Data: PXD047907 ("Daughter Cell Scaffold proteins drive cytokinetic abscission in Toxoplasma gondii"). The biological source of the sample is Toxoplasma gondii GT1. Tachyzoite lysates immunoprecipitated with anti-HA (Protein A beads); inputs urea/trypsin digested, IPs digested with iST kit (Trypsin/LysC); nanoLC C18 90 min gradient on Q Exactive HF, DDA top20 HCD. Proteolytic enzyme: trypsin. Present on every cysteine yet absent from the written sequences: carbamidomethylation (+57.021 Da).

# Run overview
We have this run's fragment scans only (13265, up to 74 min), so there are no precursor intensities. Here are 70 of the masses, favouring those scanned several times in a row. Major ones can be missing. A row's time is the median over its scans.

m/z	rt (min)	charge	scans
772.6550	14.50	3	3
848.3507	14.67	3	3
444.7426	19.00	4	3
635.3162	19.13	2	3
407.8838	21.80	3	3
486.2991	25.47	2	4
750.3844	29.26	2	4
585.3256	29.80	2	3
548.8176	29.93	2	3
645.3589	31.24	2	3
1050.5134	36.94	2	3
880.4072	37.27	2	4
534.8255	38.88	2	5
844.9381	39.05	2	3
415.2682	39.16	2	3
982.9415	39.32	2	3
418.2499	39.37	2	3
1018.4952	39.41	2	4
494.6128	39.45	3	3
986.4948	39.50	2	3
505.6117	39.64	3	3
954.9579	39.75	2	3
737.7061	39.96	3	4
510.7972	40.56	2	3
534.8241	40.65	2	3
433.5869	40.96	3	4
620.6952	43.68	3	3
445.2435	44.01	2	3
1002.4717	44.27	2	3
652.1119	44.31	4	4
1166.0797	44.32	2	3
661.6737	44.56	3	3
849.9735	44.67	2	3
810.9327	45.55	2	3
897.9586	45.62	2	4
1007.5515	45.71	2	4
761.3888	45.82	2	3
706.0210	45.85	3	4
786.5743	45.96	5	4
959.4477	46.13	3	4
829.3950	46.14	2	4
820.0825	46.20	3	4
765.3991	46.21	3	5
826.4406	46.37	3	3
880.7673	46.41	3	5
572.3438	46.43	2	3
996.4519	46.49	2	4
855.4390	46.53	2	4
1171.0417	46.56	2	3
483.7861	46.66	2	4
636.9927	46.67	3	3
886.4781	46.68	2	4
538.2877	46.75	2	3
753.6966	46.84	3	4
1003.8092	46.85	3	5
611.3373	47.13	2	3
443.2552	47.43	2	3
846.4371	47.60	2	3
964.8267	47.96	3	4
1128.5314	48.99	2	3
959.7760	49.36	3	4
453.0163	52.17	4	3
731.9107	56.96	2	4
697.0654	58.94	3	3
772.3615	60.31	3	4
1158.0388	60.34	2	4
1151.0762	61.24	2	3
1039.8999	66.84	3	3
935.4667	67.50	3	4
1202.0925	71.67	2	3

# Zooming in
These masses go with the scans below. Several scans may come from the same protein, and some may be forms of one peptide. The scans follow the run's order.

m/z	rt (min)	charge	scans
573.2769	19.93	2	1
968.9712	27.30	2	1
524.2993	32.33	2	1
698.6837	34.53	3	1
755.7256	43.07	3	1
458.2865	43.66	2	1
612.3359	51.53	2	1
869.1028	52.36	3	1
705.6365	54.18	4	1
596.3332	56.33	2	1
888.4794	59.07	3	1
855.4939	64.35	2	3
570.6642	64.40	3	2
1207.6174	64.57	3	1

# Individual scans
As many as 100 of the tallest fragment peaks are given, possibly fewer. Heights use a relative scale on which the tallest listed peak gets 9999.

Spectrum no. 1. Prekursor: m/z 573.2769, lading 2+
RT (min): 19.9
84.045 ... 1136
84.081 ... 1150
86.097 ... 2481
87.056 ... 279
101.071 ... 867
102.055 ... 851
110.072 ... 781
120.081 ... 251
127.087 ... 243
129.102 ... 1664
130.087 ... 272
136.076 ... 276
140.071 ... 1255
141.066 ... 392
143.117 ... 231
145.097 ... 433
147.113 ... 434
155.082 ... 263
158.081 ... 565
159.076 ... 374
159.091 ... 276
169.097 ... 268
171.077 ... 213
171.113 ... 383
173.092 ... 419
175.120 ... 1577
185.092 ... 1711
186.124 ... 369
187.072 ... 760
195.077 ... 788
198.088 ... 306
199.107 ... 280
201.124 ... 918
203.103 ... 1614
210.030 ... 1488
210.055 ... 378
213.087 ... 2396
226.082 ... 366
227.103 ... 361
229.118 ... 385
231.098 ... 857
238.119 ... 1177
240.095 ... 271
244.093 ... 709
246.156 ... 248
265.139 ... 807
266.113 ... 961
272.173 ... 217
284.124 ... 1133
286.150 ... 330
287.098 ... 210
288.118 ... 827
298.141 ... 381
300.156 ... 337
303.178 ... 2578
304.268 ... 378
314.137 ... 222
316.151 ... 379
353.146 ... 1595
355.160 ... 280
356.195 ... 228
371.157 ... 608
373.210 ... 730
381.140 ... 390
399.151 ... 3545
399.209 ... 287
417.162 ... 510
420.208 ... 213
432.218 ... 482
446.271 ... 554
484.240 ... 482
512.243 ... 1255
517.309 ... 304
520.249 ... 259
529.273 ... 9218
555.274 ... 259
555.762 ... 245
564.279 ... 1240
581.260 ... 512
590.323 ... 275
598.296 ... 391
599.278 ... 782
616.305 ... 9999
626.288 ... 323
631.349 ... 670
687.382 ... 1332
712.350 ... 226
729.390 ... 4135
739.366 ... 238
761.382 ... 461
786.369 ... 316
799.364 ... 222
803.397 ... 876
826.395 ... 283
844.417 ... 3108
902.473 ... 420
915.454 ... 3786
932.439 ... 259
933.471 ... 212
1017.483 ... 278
Annotated peaks: y1 = 175.120; y2 = 303.178; y3 = 432.218; y4 = 529.273; y5 = 616.305; y6 = 729.390; y7 = 844.417; y8 = 915.454; b2 = 231.098; b4 = 417.162; y2-NH3 = 286.150; y5-H2O = 598.296; y6-H2O²⁺ = 356.195; b2-H2O = 213.087; b3-H2O = 284.124; b4-H2O = 399.151; a1 = 102.055; a2 = 203.103; int. TA-CO = 145.097; int. TA-H2O = 155.082; int. AD-CO = 159.076; int. TA = 173.092; int. SP = 185.092; int. AD = 187.072; int. PE-CO = 199.107; int. LS = 201.124; int. PE = 227.103; int. DL = 229.118; int. TAD = 288.118; int. DLS-H2O = 298.141; int. ADL = 300.156; int. SPE = 314.137; int. DLS = 316.151; int. PEQ = 355.160; immonium E-H2O = 84.045; immonium L/I = 86.097; immonium Q = 101.071
Top candidate: ETADLSPEQR
ID confidence: 99%

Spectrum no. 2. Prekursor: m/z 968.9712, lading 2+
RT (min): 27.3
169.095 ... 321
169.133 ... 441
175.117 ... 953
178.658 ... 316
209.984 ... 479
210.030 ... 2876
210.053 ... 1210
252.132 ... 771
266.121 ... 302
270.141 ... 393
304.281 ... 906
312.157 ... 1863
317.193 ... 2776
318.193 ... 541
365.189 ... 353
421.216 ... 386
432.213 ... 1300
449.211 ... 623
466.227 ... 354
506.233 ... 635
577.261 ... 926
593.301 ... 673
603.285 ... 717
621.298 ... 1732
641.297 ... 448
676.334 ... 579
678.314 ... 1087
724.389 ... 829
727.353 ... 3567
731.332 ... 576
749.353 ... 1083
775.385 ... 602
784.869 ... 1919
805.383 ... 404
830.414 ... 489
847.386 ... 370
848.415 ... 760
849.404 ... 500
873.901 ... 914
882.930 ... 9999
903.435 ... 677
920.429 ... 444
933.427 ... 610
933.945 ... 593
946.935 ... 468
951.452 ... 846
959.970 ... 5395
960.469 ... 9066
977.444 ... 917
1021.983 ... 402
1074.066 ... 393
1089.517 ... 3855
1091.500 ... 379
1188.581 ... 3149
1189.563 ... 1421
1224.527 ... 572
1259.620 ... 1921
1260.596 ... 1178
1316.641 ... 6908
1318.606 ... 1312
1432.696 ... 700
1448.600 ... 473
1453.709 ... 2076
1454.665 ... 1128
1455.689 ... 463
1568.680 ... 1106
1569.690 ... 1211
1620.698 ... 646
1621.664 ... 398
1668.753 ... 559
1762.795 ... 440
Annotated peaks: y1 = 175.117; y3 = 317.193; y4 = 432.213; y7 = 775.385; y10 = 960.469; y11 = 1089.517; y12 = 1188.581; y13 = 1259.620; y14 = 1316.641; y15 = 1453.709; y15²⁺ = 727.353; y16²⁺ = 784.869; y18²⁺ = 882.930; b3 = 270.141; b6 = 621.298; b7 = 678.314; b8 = 749.353; b9 = 848.415; b12 = 1091.500; b19 = 1762.795; b3-H2O = 252.132; b5-H2O = 466.227; b6-H2O = 603.285; b9-H2O = 830.414; a6 = 593.301; precursor-H2O²⁺ = 959.970; int. HGA = 266.121; int. PVD = 312.157; int. HGAV = 365.189; int. PVDH = 449.211; int. PVDHG = 506.233
Top candidate: ATPVDHGAVEGGATLEDAAR
ID confidence: 99%

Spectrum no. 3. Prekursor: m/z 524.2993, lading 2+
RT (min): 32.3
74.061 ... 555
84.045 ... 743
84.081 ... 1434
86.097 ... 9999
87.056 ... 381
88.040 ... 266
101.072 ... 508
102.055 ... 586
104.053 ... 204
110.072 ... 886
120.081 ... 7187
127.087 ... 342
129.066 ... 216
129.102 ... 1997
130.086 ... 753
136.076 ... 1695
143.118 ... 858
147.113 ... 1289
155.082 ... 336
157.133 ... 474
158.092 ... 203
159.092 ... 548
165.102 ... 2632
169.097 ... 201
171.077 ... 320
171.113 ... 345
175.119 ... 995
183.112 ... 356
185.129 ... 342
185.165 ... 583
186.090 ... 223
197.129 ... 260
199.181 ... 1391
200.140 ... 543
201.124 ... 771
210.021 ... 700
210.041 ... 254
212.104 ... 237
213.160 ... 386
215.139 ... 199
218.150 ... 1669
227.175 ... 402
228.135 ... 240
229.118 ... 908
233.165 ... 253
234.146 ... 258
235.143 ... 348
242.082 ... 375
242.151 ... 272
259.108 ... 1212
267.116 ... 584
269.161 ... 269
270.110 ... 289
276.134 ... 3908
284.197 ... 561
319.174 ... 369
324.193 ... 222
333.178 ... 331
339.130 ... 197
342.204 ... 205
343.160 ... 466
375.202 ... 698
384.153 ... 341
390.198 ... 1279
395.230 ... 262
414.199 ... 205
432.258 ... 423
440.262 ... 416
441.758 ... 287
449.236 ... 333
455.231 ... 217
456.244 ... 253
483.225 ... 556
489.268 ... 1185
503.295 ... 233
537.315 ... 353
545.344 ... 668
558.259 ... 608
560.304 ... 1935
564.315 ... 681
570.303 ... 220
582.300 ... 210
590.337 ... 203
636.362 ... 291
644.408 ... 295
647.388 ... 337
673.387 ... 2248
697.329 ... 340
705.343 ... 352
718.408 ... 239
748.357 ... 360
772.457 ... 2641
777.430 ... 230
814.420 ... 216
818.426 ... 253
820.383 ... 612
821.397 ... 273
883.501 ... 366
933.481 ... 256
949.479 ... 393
Annotated peaks: y1 = 147.113; y2 = 218.150; y3 = 333.178; y4 = 390.198; y5 = 489.268; y6 = 560.304; y7 = 673.387; y8 = 772.457; b2 = 276.134; b3 = 375.202; y1-H2O = 129.102; y1-NH3 = 130.086; y2-H2O = 200.140; y2-NH3 = 201.124; y9-H2O²⁺ = 441.758; b2-NH3 = 259.108; int. AV-CO = 143.118; int. IA-CO = 157.133; int. AV = 171.113; int. IA = 185.129; int. VI-CO = 185.165; int. VI = 213.160; int. QV = 228.135; int. VIA = 284.197; int. AVGD = 343.160; immonium Q-NH3 = 84.045; immonium K-NH3 = 84.081; immonium L/I = 86.097; immonium D = 88.040; immonium Q = 101.072; immonium F = 120.081
Top candidate: FQVIAVGDAK
ID confidence: 99%

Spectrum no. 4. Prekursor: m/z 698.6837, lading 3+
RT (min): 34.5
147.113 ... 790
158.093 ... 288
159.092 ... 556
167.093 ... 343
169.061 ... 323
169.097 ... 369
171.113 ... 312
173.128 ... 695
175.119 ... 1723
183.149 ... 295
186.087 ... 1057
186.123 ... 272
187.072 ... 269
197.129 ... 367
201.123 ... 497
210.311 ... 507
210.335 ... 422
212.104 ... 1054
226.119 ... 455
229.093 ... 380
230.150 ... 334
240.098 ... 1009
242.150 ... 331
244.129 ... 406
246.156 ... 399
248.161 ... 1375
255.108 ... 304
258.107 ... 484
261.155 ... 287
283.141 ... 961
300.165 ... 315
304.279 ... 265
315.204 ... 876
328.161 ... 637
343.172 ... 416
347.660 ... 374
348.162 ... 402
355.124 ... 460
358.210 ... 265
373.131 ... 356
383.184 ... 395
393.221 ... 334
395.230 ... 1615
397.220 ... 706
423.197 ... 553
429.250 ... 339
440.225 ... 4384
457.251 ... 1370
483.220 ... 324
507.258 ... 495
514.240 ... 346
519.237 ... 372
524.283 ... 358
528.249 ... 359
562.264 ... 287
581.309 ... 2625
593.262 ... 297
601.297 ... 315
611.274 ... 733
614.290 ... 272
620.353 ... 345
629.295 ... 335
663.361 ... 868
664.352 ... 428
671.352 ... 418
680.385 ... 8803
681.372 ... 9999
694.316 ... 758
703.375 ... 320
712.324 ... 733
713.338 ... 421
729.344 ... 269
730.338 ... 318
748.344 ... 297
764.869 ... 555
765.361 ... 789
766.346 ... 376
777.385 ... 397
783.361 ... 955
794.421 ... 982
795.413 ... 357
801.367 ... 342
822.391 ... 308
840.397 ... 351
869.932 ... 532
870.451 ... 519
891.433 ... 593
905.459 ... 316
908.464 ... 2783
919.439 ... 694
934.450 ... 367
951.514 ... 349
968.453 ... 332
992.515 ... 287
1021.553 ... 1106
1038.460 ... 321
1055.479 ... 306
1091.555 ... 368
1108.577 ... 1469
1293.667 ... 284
Annotated peaks: y1 = 147.113; y2 = 248.161; y3 = 395.230; y4 = 581.309; y5 = 680.385; y6 = 794.421; y7 = 908.464; y8 = 1021.553; y9 = 1108.577; y11 = 1293.667; b2 = 258.107; b3 = 373.131; b5 = 629.295; b6 = 730.338; b7 = 801.367; y2-H2O = 230.150; y5-NH3 = 663.361; y6-NH3 = 777.385; y7-NH3 = 891.433; y9-NH3 = 1091.555; b2-H2O = 240.098; b3-H2O = 355.124; b4-H2O = 483.220; b5-H2O = 611.274; b6-H2O = 712.324; b7-H2O = 783.361; b8-H2O = 840.397; b9-H2O = 968.453; b10-H2O = 1055.479; b10-H2O²⁺ = 528.249; a5 = 601.297; int. GQ-CO = 158.093; int. SL-CO = 173.128; int. GQ = 186.087; int. SL = 201.123; int. NN = 229.093; int. DK = 244.129; int. NNV = 328.161; int. KQT = 358.210; int. KQTA = 429.250; int. NNVW = 514.240; immonium W = 159.092
Top candidate: EQDKQTAGQSLNNVWFTK
ID confidence: 99%

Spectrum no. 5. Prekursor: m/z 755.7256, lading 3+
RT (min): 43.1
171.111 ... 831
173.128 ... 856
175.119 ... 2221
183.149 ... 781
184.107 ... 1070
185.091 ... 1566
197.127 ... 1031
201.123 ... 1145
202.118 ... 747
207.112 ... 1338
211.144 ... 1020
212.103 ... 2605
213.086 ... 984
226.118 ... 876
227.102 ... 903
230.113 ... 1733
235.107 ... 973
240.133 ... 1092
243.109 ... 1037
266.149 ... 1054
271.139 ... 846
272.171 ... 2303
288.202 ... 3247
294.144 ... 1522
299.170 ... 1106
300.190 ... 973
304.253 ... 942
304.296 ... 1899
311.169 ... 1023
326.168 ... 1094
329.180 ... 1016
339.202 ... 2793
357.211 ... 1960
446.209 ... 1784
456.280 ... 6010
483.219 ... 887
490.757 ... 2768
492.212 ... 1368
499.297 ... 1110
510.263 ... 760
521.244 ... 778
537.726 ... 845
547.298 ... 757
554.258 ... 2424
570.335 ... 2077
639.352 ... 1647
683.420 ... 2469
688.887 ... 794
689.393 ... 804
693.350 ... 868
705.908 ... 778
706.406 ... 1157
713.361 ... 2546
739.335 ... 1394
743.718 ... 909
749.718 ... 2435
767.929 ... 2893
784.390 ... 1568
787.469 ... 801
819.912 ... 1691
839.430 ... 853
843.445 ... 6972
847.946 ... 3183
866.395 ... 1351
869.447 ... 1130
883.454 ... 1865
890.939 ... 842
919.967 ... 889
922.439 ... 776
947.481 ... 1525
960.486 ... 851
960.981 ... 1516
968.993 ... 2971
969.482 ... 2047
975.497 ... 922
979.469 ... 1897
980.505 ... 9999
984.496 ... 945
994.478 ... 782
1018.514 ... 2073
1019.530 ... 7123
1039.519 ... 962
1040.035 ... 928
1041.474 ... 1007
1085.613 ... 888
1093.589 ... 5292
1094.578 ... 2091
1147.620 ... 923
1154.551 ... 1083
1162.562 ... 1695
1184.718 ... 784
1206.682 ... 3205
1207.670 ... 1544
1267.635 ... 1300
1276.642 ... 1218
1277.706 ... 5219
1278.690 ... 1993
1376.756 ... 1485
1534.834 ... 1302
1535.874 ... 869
Annotated peaks: y1 = 175.119; y2 = 272.171; y4 = 499.297; y5 = 570.335; y6 = 683.420; y7 = 843.445; y8 = 980.505; y8²⁺ = 490.757; y9 = 1093.589; y9²⁺ = 547.298; y10 = 1206.682; y11 = 1277.706; y11²⁺ = 639.352; y12 = 1376.756; y12²⁺ = 688.887; y14 = 1534.834; y14²⁺ = 767.929; y15²⁺ = 847.946; y16²⁺ = 883.454; y18²⁺ = 968.993; y19²⁺ = 1018.514; b2 = 230.113; b3 = 329.180; y18-NH3²⁺ = 960.486; b2-H2O = 212.103; b2-NH3 = 213.086; b3-H2O = 311.169; b5-NH3 = 483.219; b6-NH3 = 554.258; b11-H2O = 1041.474; b12-H2O = 1154.551; b13-H2O = 1267.635; a2 = 202.118; precursor-H2O³⁺ = 749.718; int. VA = 171.111; int. TV-CO = 173.128; int. LP-CO = 183.149; int. TV = 201.123; int. LP = 211.144; int. GNA = 243.109; int. VGN = 271.139; int. LAN = 299.170; y12²⁺ 13C = 689.393; y18-NH3²⁺ 13C = 960.981
Top candidate: QTVGNACGTVALLHCLANLPR
ID confidence: 99%

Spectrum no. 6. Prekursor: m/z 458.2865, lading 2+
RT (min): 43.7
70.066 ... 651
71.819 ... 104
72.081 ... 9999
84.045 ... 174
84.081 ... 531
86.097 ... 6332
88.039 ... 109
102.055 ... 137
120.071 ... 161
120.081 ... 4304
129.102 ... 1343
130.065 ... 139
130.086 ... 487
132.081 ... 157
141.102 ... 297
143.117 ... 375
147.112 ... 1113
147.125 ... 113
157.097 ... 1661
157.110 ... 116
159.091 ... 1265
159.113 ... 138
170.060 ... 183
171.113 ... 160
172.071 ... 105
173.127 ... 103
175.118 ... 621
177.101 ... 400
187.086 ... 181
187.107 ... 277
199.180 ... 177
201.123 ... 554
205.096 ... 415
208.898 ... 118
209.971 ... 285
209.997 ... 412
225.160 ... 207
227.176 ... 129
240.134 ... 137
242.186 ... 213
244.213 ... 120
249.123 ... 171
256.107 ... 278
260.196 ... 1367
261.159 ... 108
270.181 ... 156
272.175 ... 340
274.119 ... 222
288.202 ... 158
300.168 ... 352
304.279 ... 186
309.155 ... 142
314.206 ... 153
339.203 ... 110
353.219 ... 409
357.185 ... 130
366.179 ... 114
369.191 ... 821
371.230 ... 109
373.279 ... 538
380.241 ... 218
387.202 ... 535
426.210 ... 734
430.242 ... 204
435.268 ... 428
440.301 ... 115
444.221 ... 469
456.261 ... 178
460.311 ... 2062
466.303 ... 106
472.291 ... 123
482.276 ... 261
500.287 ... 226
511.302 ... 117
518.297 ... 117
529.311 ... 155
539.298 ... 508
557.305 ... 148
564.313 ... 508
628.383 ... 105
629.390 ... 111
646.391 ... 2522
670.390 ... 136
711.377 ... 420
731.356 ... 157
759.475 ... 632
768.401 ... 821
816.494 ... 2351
Annotated peaks: y1 = 147.112; y2 = 260.196; y3 = 373.279; y4 = 460.311; y5 = 646.391; y6 = 759.475; y6²⁺ = 380.241; y7 = 816.494; b2 = 157.097; b3 = 270.181; b4 = 456.261; y1-NH3 = 130.086; y5-H2O = 628.383; a2 = 129.102; a3 = 242.186; int. GL-CO = 143.117; int. GL = 171.113; int. SI-CO = 173.127; int. IL-CO = 199.180; int. SI = 201.123; int. IL = 227.176; int. WS-H2O = 256.107; int. LW-CO = 272.175; int. WS = 274.119; int. LW = 300.168; int. SIL = 314.206; int. LWS-H2O = 369.191; int. LWS = 387.202; int. GLWS = 444.221; int. LWSI = 500.287; immonium V = 72.081; immonium K-NH3 = 84.081; immonium L/I = 86.097; immonium W = 159.091
Top candidate: VGLWSILK
ID confidence: 99%
Looks chimeric with: FGFEFLR [z=2] - y1 = 175.118; b2 = 205.096; y2 = 288.202; y3 = 435.268; y4 = 564.313; y5 = 711.377; y6 = 768.401

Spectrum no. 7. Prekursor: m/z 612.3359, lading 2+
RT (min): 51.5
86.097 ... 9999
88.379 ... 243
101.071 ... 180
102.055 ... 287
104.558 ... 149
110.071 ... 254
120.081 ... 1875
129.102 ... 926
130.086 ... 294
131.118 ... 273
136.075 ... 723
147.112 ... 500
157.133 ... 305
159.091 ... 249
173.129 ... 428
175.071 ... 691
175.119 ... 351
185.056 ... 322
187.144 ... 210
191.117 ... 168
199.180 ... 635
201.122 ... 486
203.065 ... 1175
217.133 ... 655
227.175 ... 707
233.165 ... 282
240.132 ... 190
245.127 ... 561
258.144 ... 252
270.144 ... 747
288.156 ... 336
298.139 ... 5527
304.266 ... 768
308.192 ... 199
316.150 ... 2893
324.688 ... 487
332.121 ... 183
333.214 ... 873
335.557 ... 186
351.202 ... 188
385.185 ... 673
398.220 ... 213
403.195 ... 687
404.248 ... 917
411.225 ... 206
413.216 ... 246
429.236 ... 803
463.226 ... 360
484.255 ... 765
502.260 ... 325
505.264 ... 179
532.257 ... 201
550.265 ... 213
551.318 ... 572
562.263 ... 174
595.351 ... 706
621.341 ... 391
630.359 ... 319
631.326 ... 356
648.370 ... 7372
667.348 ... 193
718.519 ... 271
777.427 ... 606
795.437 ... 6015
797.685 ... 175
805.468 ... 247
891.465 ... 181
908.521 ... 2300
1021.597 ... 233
Annotated peaks: y1 = 147.112; y3 = 333.214; y4 = 404.248; y5 = 551.318; y6 = 648.370; y6²⁺ = 324.688; y7 = 795.437; y7²⁺ = 398.220; y8 = 908.521; y9 = 1021.597; b2 = 203.065; b3 = 316.150; b4 = 429.236; b8 = 891.465; y1-H2O = 129.102; y1-NH3 = 130.086; y6-H2O = 630.359; y7-H2O = 777.427; b2-H2O = 185.056; b3-H2O = 298.139; b4-H2O = 411.225; a2 = 175.071; a3 = 288.156; int. SL-CO = 173.129; int. LL-CO = 199.180; int. SL = 201.122; int. FP-CO = 217.133; int. LL = 227.175; int. ASV-H2O = 240.132; int. FP = 245.127; int. ASV = 258.144; int. PFAS = 403.195; int. PFASV = 502.260; immonium L/I = 86.097; immonium F = 120.081
Top candidate: DSLLFPFASVK
ID confidence: 99%

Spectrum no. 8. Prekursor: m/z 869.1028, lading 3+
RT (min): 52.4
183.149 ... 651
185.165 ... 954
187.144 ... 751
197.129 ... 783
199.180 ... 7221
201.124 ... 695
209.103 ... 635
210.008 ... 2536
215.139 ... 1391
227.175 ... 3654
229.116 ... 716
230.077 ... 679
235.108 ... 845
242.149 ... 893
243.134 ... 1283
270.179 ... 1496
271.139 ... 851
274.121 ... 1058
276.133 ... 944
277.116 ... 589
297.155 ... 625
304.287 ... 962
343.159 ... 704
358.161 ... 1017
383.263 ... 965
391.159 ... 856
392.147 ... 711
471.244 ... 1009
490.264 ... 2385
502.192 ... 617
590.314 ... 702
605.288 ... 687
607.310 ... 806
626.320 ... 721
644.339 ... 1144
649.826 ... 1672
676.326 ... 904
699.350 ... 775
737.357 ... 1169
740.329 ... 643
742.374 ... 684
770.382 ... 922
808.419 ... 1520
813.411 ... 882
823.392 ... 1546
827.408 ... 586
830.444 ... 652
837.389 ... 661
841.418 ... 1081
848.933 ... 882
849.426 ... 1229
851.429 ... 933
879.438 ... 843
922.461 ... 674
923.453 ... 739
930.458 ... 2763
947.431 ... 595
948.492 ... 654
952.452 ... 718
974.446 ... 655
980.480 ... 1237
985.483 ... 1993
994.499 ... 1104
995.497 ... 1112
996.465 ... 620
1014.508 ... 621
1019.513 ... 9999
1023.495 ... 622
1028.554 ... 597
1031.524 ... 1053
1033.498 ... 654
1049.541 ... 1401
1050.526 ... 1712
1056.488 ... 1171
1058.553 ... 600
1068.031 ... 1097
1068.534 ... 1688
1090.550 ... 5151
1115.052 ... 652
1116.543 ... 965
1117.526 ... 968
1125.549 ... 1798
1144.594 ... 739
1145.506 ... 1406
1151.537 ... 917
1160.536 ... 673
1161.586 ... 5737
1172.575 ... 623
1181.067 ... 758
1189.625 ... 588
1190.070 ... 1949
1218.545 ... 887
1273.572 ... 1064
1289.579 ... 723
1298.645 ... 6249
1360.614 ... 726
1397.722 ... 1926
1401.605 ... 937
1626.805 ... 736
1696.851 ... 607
Annotated peaks: y4 = 490.264; y5 = 605.288; y6 = 676.326; y7 = 823.392; y8 = 922.461; y9 = 1019.513; y10 = 1090.550; y11 = 1161.586; y12 = 1298.645; y12²⁺ = 649.826; y13 = 1397.722; y15²⁺ = 813.411; y16 = 1696.851; y16²⁺ = 848.933; y17²⁺ = 930.458; y18²⁺ = 994.499; y19²⁺ = 1068.031; y20²⁺ = 1125.549; y21²⁺ = 1190.070; b2 = 227.175; b4 = 471.244; b8 = 980.480; y18-H2O²⁺ = 985.483; y20-H2O²⁺ = 1116.543; y21-H2O²⁺ = 1181.067; a2 = 199.180; int. PV = 197.129; int. TV = 201.124; int. HA = 209.103; int. LE-CO = 215.139; int. DL = 229.116; int. YA = 235.108; int. LE = 243.134; int. FQ = 276.133; int. LED = 358.161; int. DFQ = 391.159; int. EDF = 392.147; y19²⁺ 13C = 1068.534
Top candidate: LLEDFQYADLVHAAPVFADTVDR
ID confidence: 99%

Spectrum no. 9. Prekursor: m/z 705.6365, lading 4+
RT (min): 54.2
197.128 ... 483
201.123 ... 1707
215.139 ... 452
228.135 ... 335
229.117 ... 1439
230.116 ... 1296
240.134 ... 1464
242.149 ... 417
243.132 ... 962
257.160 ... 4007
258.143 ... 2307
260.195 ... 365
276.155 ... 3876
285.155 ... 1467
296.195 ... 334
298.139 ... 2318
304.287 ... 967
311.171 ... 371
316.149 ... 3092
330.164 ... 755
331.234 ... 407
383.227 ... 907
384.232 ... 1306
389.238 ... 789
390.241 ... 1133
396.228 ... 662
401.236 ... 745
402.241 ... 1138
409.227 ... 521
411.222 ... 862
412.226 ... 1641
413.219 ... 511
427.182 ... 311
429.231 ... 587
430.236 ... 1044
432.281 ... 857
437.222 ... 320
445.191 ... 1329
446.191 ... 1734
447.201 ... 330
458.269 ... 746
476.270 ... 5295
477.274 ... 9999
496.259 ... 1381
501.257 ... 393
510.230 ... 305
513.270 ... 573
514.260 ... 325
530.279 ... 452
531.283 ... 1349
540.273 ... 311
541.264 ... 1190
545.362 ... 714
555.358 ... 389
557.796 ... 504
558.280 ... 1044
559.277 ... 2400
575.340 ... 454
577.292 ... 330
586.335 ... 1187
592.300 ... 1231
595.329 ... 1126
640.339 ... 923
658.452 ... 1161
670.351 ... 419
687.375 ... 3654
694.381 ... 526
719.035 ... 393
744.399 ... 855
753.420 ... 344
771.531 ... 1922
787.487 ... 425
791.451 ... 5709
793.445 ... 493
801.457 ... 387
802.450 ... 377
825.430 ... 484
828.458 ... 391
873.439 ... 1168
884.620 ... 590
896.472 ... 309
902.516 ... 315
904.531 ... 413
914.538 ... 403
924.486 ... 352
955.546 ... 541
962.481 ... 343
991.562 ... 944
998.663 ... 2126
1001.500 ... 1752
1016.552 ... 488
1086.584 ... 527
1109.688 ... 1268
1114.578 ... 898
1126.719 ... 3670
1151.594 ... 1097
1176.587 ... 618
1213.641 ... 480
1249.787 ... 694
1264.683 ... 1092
Annotated peaks: y3 = 409.227; y4 = 496.259; y5 = 595.329; y7 = 791.451; y7²⁺ = 396.228; y8 = 904.531; y9 = 991.562; y10 = 1151.594; y11 = 1264.683; y13²⁺ = 753.420; b4 = 458.269; b5 = 586.335; b6 = 687.375; b7 = 744.399; b8 = 873.439; b8²⁺ = 437.222; b9 = 1001.500; b9²⁺ = 501.257; b10 = 1114.578; b10²⁺ = 557.796; b11 = 1213.641; b5-NH3²⁺ = 285.155; b6-NH3 = 670.351; a10 = 1086.584; int. PVV = 296.195; int. PVVS = 383.227
Top candidate: RTSLQTGEQLVTQILCSLPVVSPHR
ID confidence: 99%

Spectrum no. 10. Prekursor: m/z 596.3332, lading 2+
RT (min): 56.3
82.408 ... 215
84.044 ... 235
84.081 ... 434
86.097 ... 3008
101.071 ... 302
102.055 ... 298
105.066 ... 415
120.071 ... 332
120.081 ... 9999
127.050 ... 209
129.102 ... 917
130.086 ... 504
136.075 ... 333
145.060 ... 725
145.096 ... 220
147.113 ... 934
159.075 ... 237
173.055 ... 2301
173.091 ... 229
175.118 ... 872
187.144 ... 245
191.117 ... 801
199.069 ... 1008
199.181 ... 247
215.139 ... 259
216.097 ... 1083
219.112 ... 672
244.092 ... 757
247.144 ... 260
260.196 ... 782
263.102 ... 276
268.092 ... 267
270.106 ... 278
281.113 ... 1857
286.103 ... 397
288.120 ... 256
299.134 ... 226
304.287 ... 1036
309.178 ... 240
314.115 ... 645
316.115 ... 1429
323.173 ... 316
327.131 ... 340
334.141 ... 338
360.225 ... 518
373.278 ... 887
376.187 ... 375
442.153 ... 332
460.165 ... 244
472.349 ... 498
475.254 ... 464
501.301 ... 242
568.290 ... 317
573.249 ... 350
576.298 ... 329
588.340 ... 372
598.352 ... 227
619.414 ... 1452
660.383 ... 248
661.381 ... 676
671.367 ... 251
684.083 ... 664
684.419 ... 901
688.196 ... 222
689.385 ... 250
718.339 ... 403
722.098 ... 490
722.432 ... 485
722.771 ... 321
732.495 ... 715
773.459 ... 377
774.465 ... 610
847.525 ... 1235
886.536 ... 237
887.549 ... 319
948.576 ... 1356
Annotated peaks: y1 = 147.113; y2 = 260.196; y3 = 373.278; y4 = 472.349; y5 = 619.414; y6 = 732.495; y7 = 847.525; y8 = 948.576; b2 = 173.055; b3 = 244.092; b5 = 460.165; b6 = 573.249; y1-H2O = 129.102; y1-NH3 = 130.086; y9-H2O²⁺ = 501.301; b4-H2O = 327.131; b5-H2O = 442.153; a2 = 145.060; a3 = 216.097; int. AT-CO = 145.096; int. AT = 173.091; int. FV = 247.144; int. ATD-H2O = 270.106; int. ATD = 288.120; int. IFV = 360.225; int. DIF = 376.187; int. DIFV = 475.254; immonium K-NH3 = 84.081; immonium L/I = 86.097; immonium F = 120.081
Top candidate: N[Deamidated]GATDIFVLLK
ID confidence: 99%

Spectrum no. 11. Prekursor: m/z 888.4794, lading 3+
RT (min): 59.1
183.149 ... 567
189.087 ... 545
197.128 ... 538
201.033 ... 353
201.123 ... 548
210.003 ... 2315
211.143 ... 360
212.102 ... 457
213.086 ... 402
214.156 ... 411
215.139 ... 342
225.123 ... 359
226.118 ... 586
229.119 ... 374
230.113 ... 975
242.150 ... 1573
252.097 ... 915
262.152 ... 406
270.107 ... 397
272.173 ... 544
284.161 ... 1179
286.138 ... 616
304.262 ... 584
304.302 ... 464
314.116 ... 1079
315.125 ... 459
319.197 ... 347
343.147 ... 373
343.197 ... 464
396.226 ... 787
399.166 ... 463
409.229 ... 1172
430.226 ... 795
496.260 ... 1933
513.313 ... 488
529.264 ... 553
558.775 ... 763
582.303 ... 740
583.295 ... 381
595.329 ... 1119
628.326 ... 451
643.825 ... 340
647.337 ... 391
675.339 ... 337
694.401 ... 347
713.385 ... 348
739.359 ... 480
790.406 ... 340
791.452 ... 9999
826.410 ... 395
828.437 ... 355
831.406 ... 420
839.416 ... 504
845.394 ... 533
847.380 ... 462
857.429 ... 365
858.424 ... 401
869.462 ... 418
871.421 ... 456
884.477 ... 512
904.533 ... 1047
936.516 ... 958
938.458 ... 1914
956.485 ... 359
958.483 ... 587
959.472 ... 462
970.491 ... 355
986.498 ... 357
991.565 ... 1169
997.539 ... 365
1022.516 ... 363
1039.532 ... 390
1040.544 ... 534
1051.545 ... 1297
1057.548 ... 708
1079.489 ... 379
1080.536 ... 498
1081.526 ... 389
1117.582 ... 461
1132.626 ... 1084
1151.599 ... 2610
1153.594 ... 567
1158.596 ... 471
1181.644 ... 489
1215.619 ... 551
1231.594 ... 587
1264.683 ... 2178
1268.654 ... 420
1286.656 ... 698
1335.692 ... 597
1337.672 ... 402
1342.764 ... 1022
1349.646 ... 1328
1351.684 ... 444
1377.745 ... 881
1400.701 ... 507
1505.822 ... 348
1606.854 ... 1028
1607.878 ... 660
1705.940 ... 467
Compared with scan 9, the neutral mass is about 156.10 Da lighter. The peaks in common include that scan's y4, y5, y7, y7²⁺, y8, y9, y10 and y11. Moved by the same mass: that scan's b5 to 430.226 (b4 here), b9 to 845.394 (b8 here), b10 to 958.483 (b9 here), b11 to 1057.548 (b10 here).
Annotated peaks: y3 = 409.229; y4 = 496.260; y5 = 595.329; y6 = 694.401; y7 = 791.452; y7²⁺ = 396.226; y8 = 904.533; y9 = 991.565; y10 = 1151.599; y11 = 1264.683; y12 = 1377.745; y13 = 1505.822; y14 = 1606.854; y15 = 1705.940; y20²⁺ = 1117.582; y21²⁺ = 1181.644; b2 = 189.087; b4 = 430.226; b8 = 845.394; b9 = 958.483; b10 = 1057.548; b11 = 1158.596; b12 = 1286.656; b3-H2O = 284.161; b10-H2O = 1039.532; b12-H2O = 1268.654; int. LP-CO = 183.149; int. PV = 197.128; int. SL = 201.123; int. LP = 211.143; int. QT-H2O = 212.102; int. LQ-CO = 214.156; int. QT = 230.113; int. LQ = 242.150; int. LQT = 343.197
Top candidate: TSLQTGEQLVTQILCSLPVVSPHR
ID confidence: 99%

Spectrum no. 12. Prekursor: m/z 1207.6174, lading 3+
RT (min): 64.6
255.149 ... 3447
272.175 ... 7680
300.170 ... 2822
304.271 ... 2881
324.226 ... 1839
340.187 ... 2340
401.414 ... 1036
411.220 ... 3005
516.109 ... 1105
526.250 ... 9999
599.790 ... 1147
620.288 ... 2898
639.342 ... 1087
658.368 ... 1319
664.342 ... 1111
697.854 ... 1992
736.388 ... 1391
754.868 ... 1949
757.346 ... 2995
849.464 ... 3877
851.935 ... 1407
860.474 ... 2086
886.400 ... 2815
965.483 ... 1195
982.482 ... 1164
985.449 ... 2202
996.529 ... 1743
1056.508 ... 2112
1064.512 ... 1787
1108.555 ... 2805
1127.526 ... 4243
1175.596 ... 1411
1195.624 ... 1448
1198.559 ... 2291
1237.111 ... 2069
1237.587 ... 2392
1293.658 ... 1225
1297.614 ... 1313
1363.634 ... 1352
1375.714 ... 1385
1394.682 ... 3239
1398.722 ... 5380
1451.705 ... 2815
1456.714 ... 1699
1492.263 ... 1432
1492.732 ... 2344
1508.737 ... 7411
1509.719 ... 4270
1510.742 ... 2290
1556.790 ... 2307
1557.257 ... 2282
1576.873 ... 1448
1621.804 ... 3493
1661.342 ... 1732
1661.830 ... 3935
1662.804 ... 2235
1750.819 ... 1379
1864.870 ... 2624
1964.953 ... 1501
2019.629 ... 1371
Annotated peaks: y6 = 620.288; y7 = 757.346; y8 = 886.400; y9 = 985.449; y10 = 1056.508; y11 = 1127.526; y12 = 1198.559; y12²⁺ = 599.790; y13 = 1297.614; y14 = 1394.682; y14²⁺ = 697.854; y15 = 1451.705; y16 = 1508.737; y16²⁺ = 754.868; y17 = 1621.804; y19 = 1864.870; y20²⁺ = 982.482; y24²⁺ = 1237.111; y25²⁺ = 1293.658; y27²⁺ = 1398.722; y32²⁺ = 1661.342; b2 = 300.170; b5 = 639.342; b28-H2O²⁺ = 1492.263; a2 = 272.175; int. LPL = 324.226; int. PLE = 340.187; int. PLEA = 411.220; int. PLEAD = 526.250; y32²⁺ 13C = 1661.830
Top candidate: WLPLEADPLLFAQYVNELGGPVAAAVEHGGETEK
ID confidence: 99%

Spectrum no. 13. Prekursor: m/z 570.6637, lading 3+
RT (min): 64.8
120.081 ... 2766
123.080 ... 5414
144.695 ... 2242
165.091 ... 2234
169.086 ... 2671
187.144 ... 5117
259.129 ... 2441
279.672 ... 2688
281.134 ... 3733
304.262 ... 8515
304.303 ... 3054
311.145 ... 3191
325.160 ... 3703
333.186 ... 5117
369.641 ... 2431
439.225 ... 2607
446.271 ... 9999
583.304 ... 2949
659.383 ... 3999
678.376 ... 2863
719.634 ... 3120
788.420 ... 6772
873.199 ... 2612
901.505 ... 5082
Annotated peaks: y3 = 333.186; y4 = 446.271; y6 = 659.383; y7 = 788.420; y8 = 901.505; b6 = 583.304; b7-H2O = 678.376
Top candidate: EGSPLVLLLENVIASR
ID confidence: 90%

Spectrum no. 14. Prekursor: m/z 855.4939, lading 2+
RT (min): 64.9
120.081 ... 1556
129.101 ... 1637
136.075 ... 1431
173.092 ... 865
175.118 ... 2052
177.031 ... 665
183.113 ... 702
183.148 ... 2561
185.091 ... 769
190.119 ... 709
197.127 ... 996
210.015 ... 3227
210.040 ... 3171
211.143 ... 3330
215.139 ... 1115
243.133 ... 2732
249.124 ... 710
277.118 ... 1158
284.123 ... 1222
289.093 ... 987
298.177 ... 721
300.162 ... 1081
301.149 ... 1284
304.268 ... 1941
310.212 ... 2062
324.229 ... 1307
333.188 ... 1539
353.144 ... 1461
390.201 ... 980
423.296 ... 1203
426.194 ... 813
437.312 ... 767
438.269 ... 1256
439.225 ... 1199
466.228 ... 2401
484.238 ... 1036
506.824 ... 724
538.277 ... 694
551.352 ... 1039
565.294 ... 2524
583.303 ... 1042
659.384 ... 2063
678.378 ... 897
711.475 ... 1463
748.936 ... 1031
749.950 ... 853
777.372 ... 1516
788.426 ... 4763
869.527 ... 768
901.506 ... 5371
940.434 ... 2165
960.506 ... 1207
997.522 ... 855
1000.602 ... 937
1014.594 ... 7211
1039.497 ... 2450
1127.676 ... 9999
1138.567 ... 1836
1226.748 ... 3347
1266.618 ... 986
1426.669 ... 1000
The same neutral mass as scan 13, in a different charge state and at about the same time. The peaks in common include scan 13's b6, y3, y6, y7 and y8.
Annotated peaks: y1 = 175.118; y3 = 333.188; y6 = 659.384; y7 = 788.426; y8 = 901.506; y9 = 1014.594; y10 = 1127.676; y11 = 1226.748; b5 = 484.238; b6 = 583.303; b4-H2O = 353.144; b5-H2O = 466.228; b6-H2O = 565.294; b7-H2O = 678.378; int. PL-CO = 183.148; int. SP = 185.091; int. PL = 211.143; int. LE-CO = 215.139; int. LE = 243.133; int. SPL = 298.177; int. PLV = 310.212; int. PLVL = 423.296
Top candidate: EGSPLVLLLENVIASR
ID confidence: 99%

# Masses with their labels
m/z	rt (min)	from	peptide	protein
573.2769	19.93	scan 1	ETADLSPEQR	ubiquitinyl hydrolase 1 (A0A125YZP1)
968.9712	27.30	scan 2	ATPVDHGAVEGGATLEDAAR	ubiquitinyl hydrolase 1 (A0A125YZP1)
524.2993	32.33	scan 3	FQVIAVGDAK	ubiquitinyl hydrolase 1 (A0A125YZP1)
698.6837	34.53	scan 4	EQDKQTAGQSLNNVWFTK	ubiquitinyl hydrolase 1 (A0A125YZP1)
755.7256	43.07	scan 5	QTVGNACGTVALLHCLANLPR	ubiquitinyl hydrolase 1 (A0A125YZP1)
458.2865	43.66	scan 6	VGLWSILK	Oxysterol-binding protein (S7UGS9)
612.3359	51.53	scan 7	DSLLFPFASVK	Putative eukaryotic initiation factor-2B, epsilon subunit (S7WC97)
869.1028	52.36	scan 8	LLEDFQYADLVHAAPVFADTVDR	Oxysterol-binding protein (S7UGS9)
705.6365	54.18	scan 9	RTSLQTGEQLVTQILCSLPVVSPHR	Putative eukaryotic initiation factor-2B, epsilon subunit (S7WC97)
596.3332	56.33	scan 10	N[Deamidated]GATDIFVLLK	Putative eukaryotic initiation factor-2B, epsilon subunit (S7WC97)
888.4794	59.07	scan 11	TSLQTGEQLVTQILCSLPVVSPHR	Putative eukaryotic initiation factor-2B, epsilon subunit (S7WC97)
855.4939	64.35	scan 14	EGSPLVLLLENVIASR	Oxysterol-binding protein (S7UGS9)
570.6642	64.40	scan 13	EGSPLVLLLENVIASR	Oxysterol-binding protein (S7UGS9)
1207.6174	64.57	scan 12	WLPLEADPLLFAQYVNELGGPVAAAVEHGGETEK	ubiquitinyl hydrolase 1 (A0A125YZP1)

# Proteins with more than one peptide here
- Scans 1, 2, 3, 4, 5 and 12: 6 peptides of ubiquitinyl hydrolase 1 (TGGT1_263470, A0A125YZP1). These scans cover residues 9-42, 90-128, 145-154, 208-227 and 253-262 of its 264 residues.
- Scans 6, 8, 13 and 14: 3 peptides of Oxysterol-binding protein (TGGT1_264760, S7UGS9). These scans cover residues 607-622, 892-899 and 925-947 of its 1308 residues.
- Scans 7, 9, 10 and 11: 4 peptides of Putative eukaryotic initiation factor-2B, epsilon subunit (TGGT1_272640, S7WC97). These scans cover residues 160-170, 260-284 and 512-522 of its 858 residues.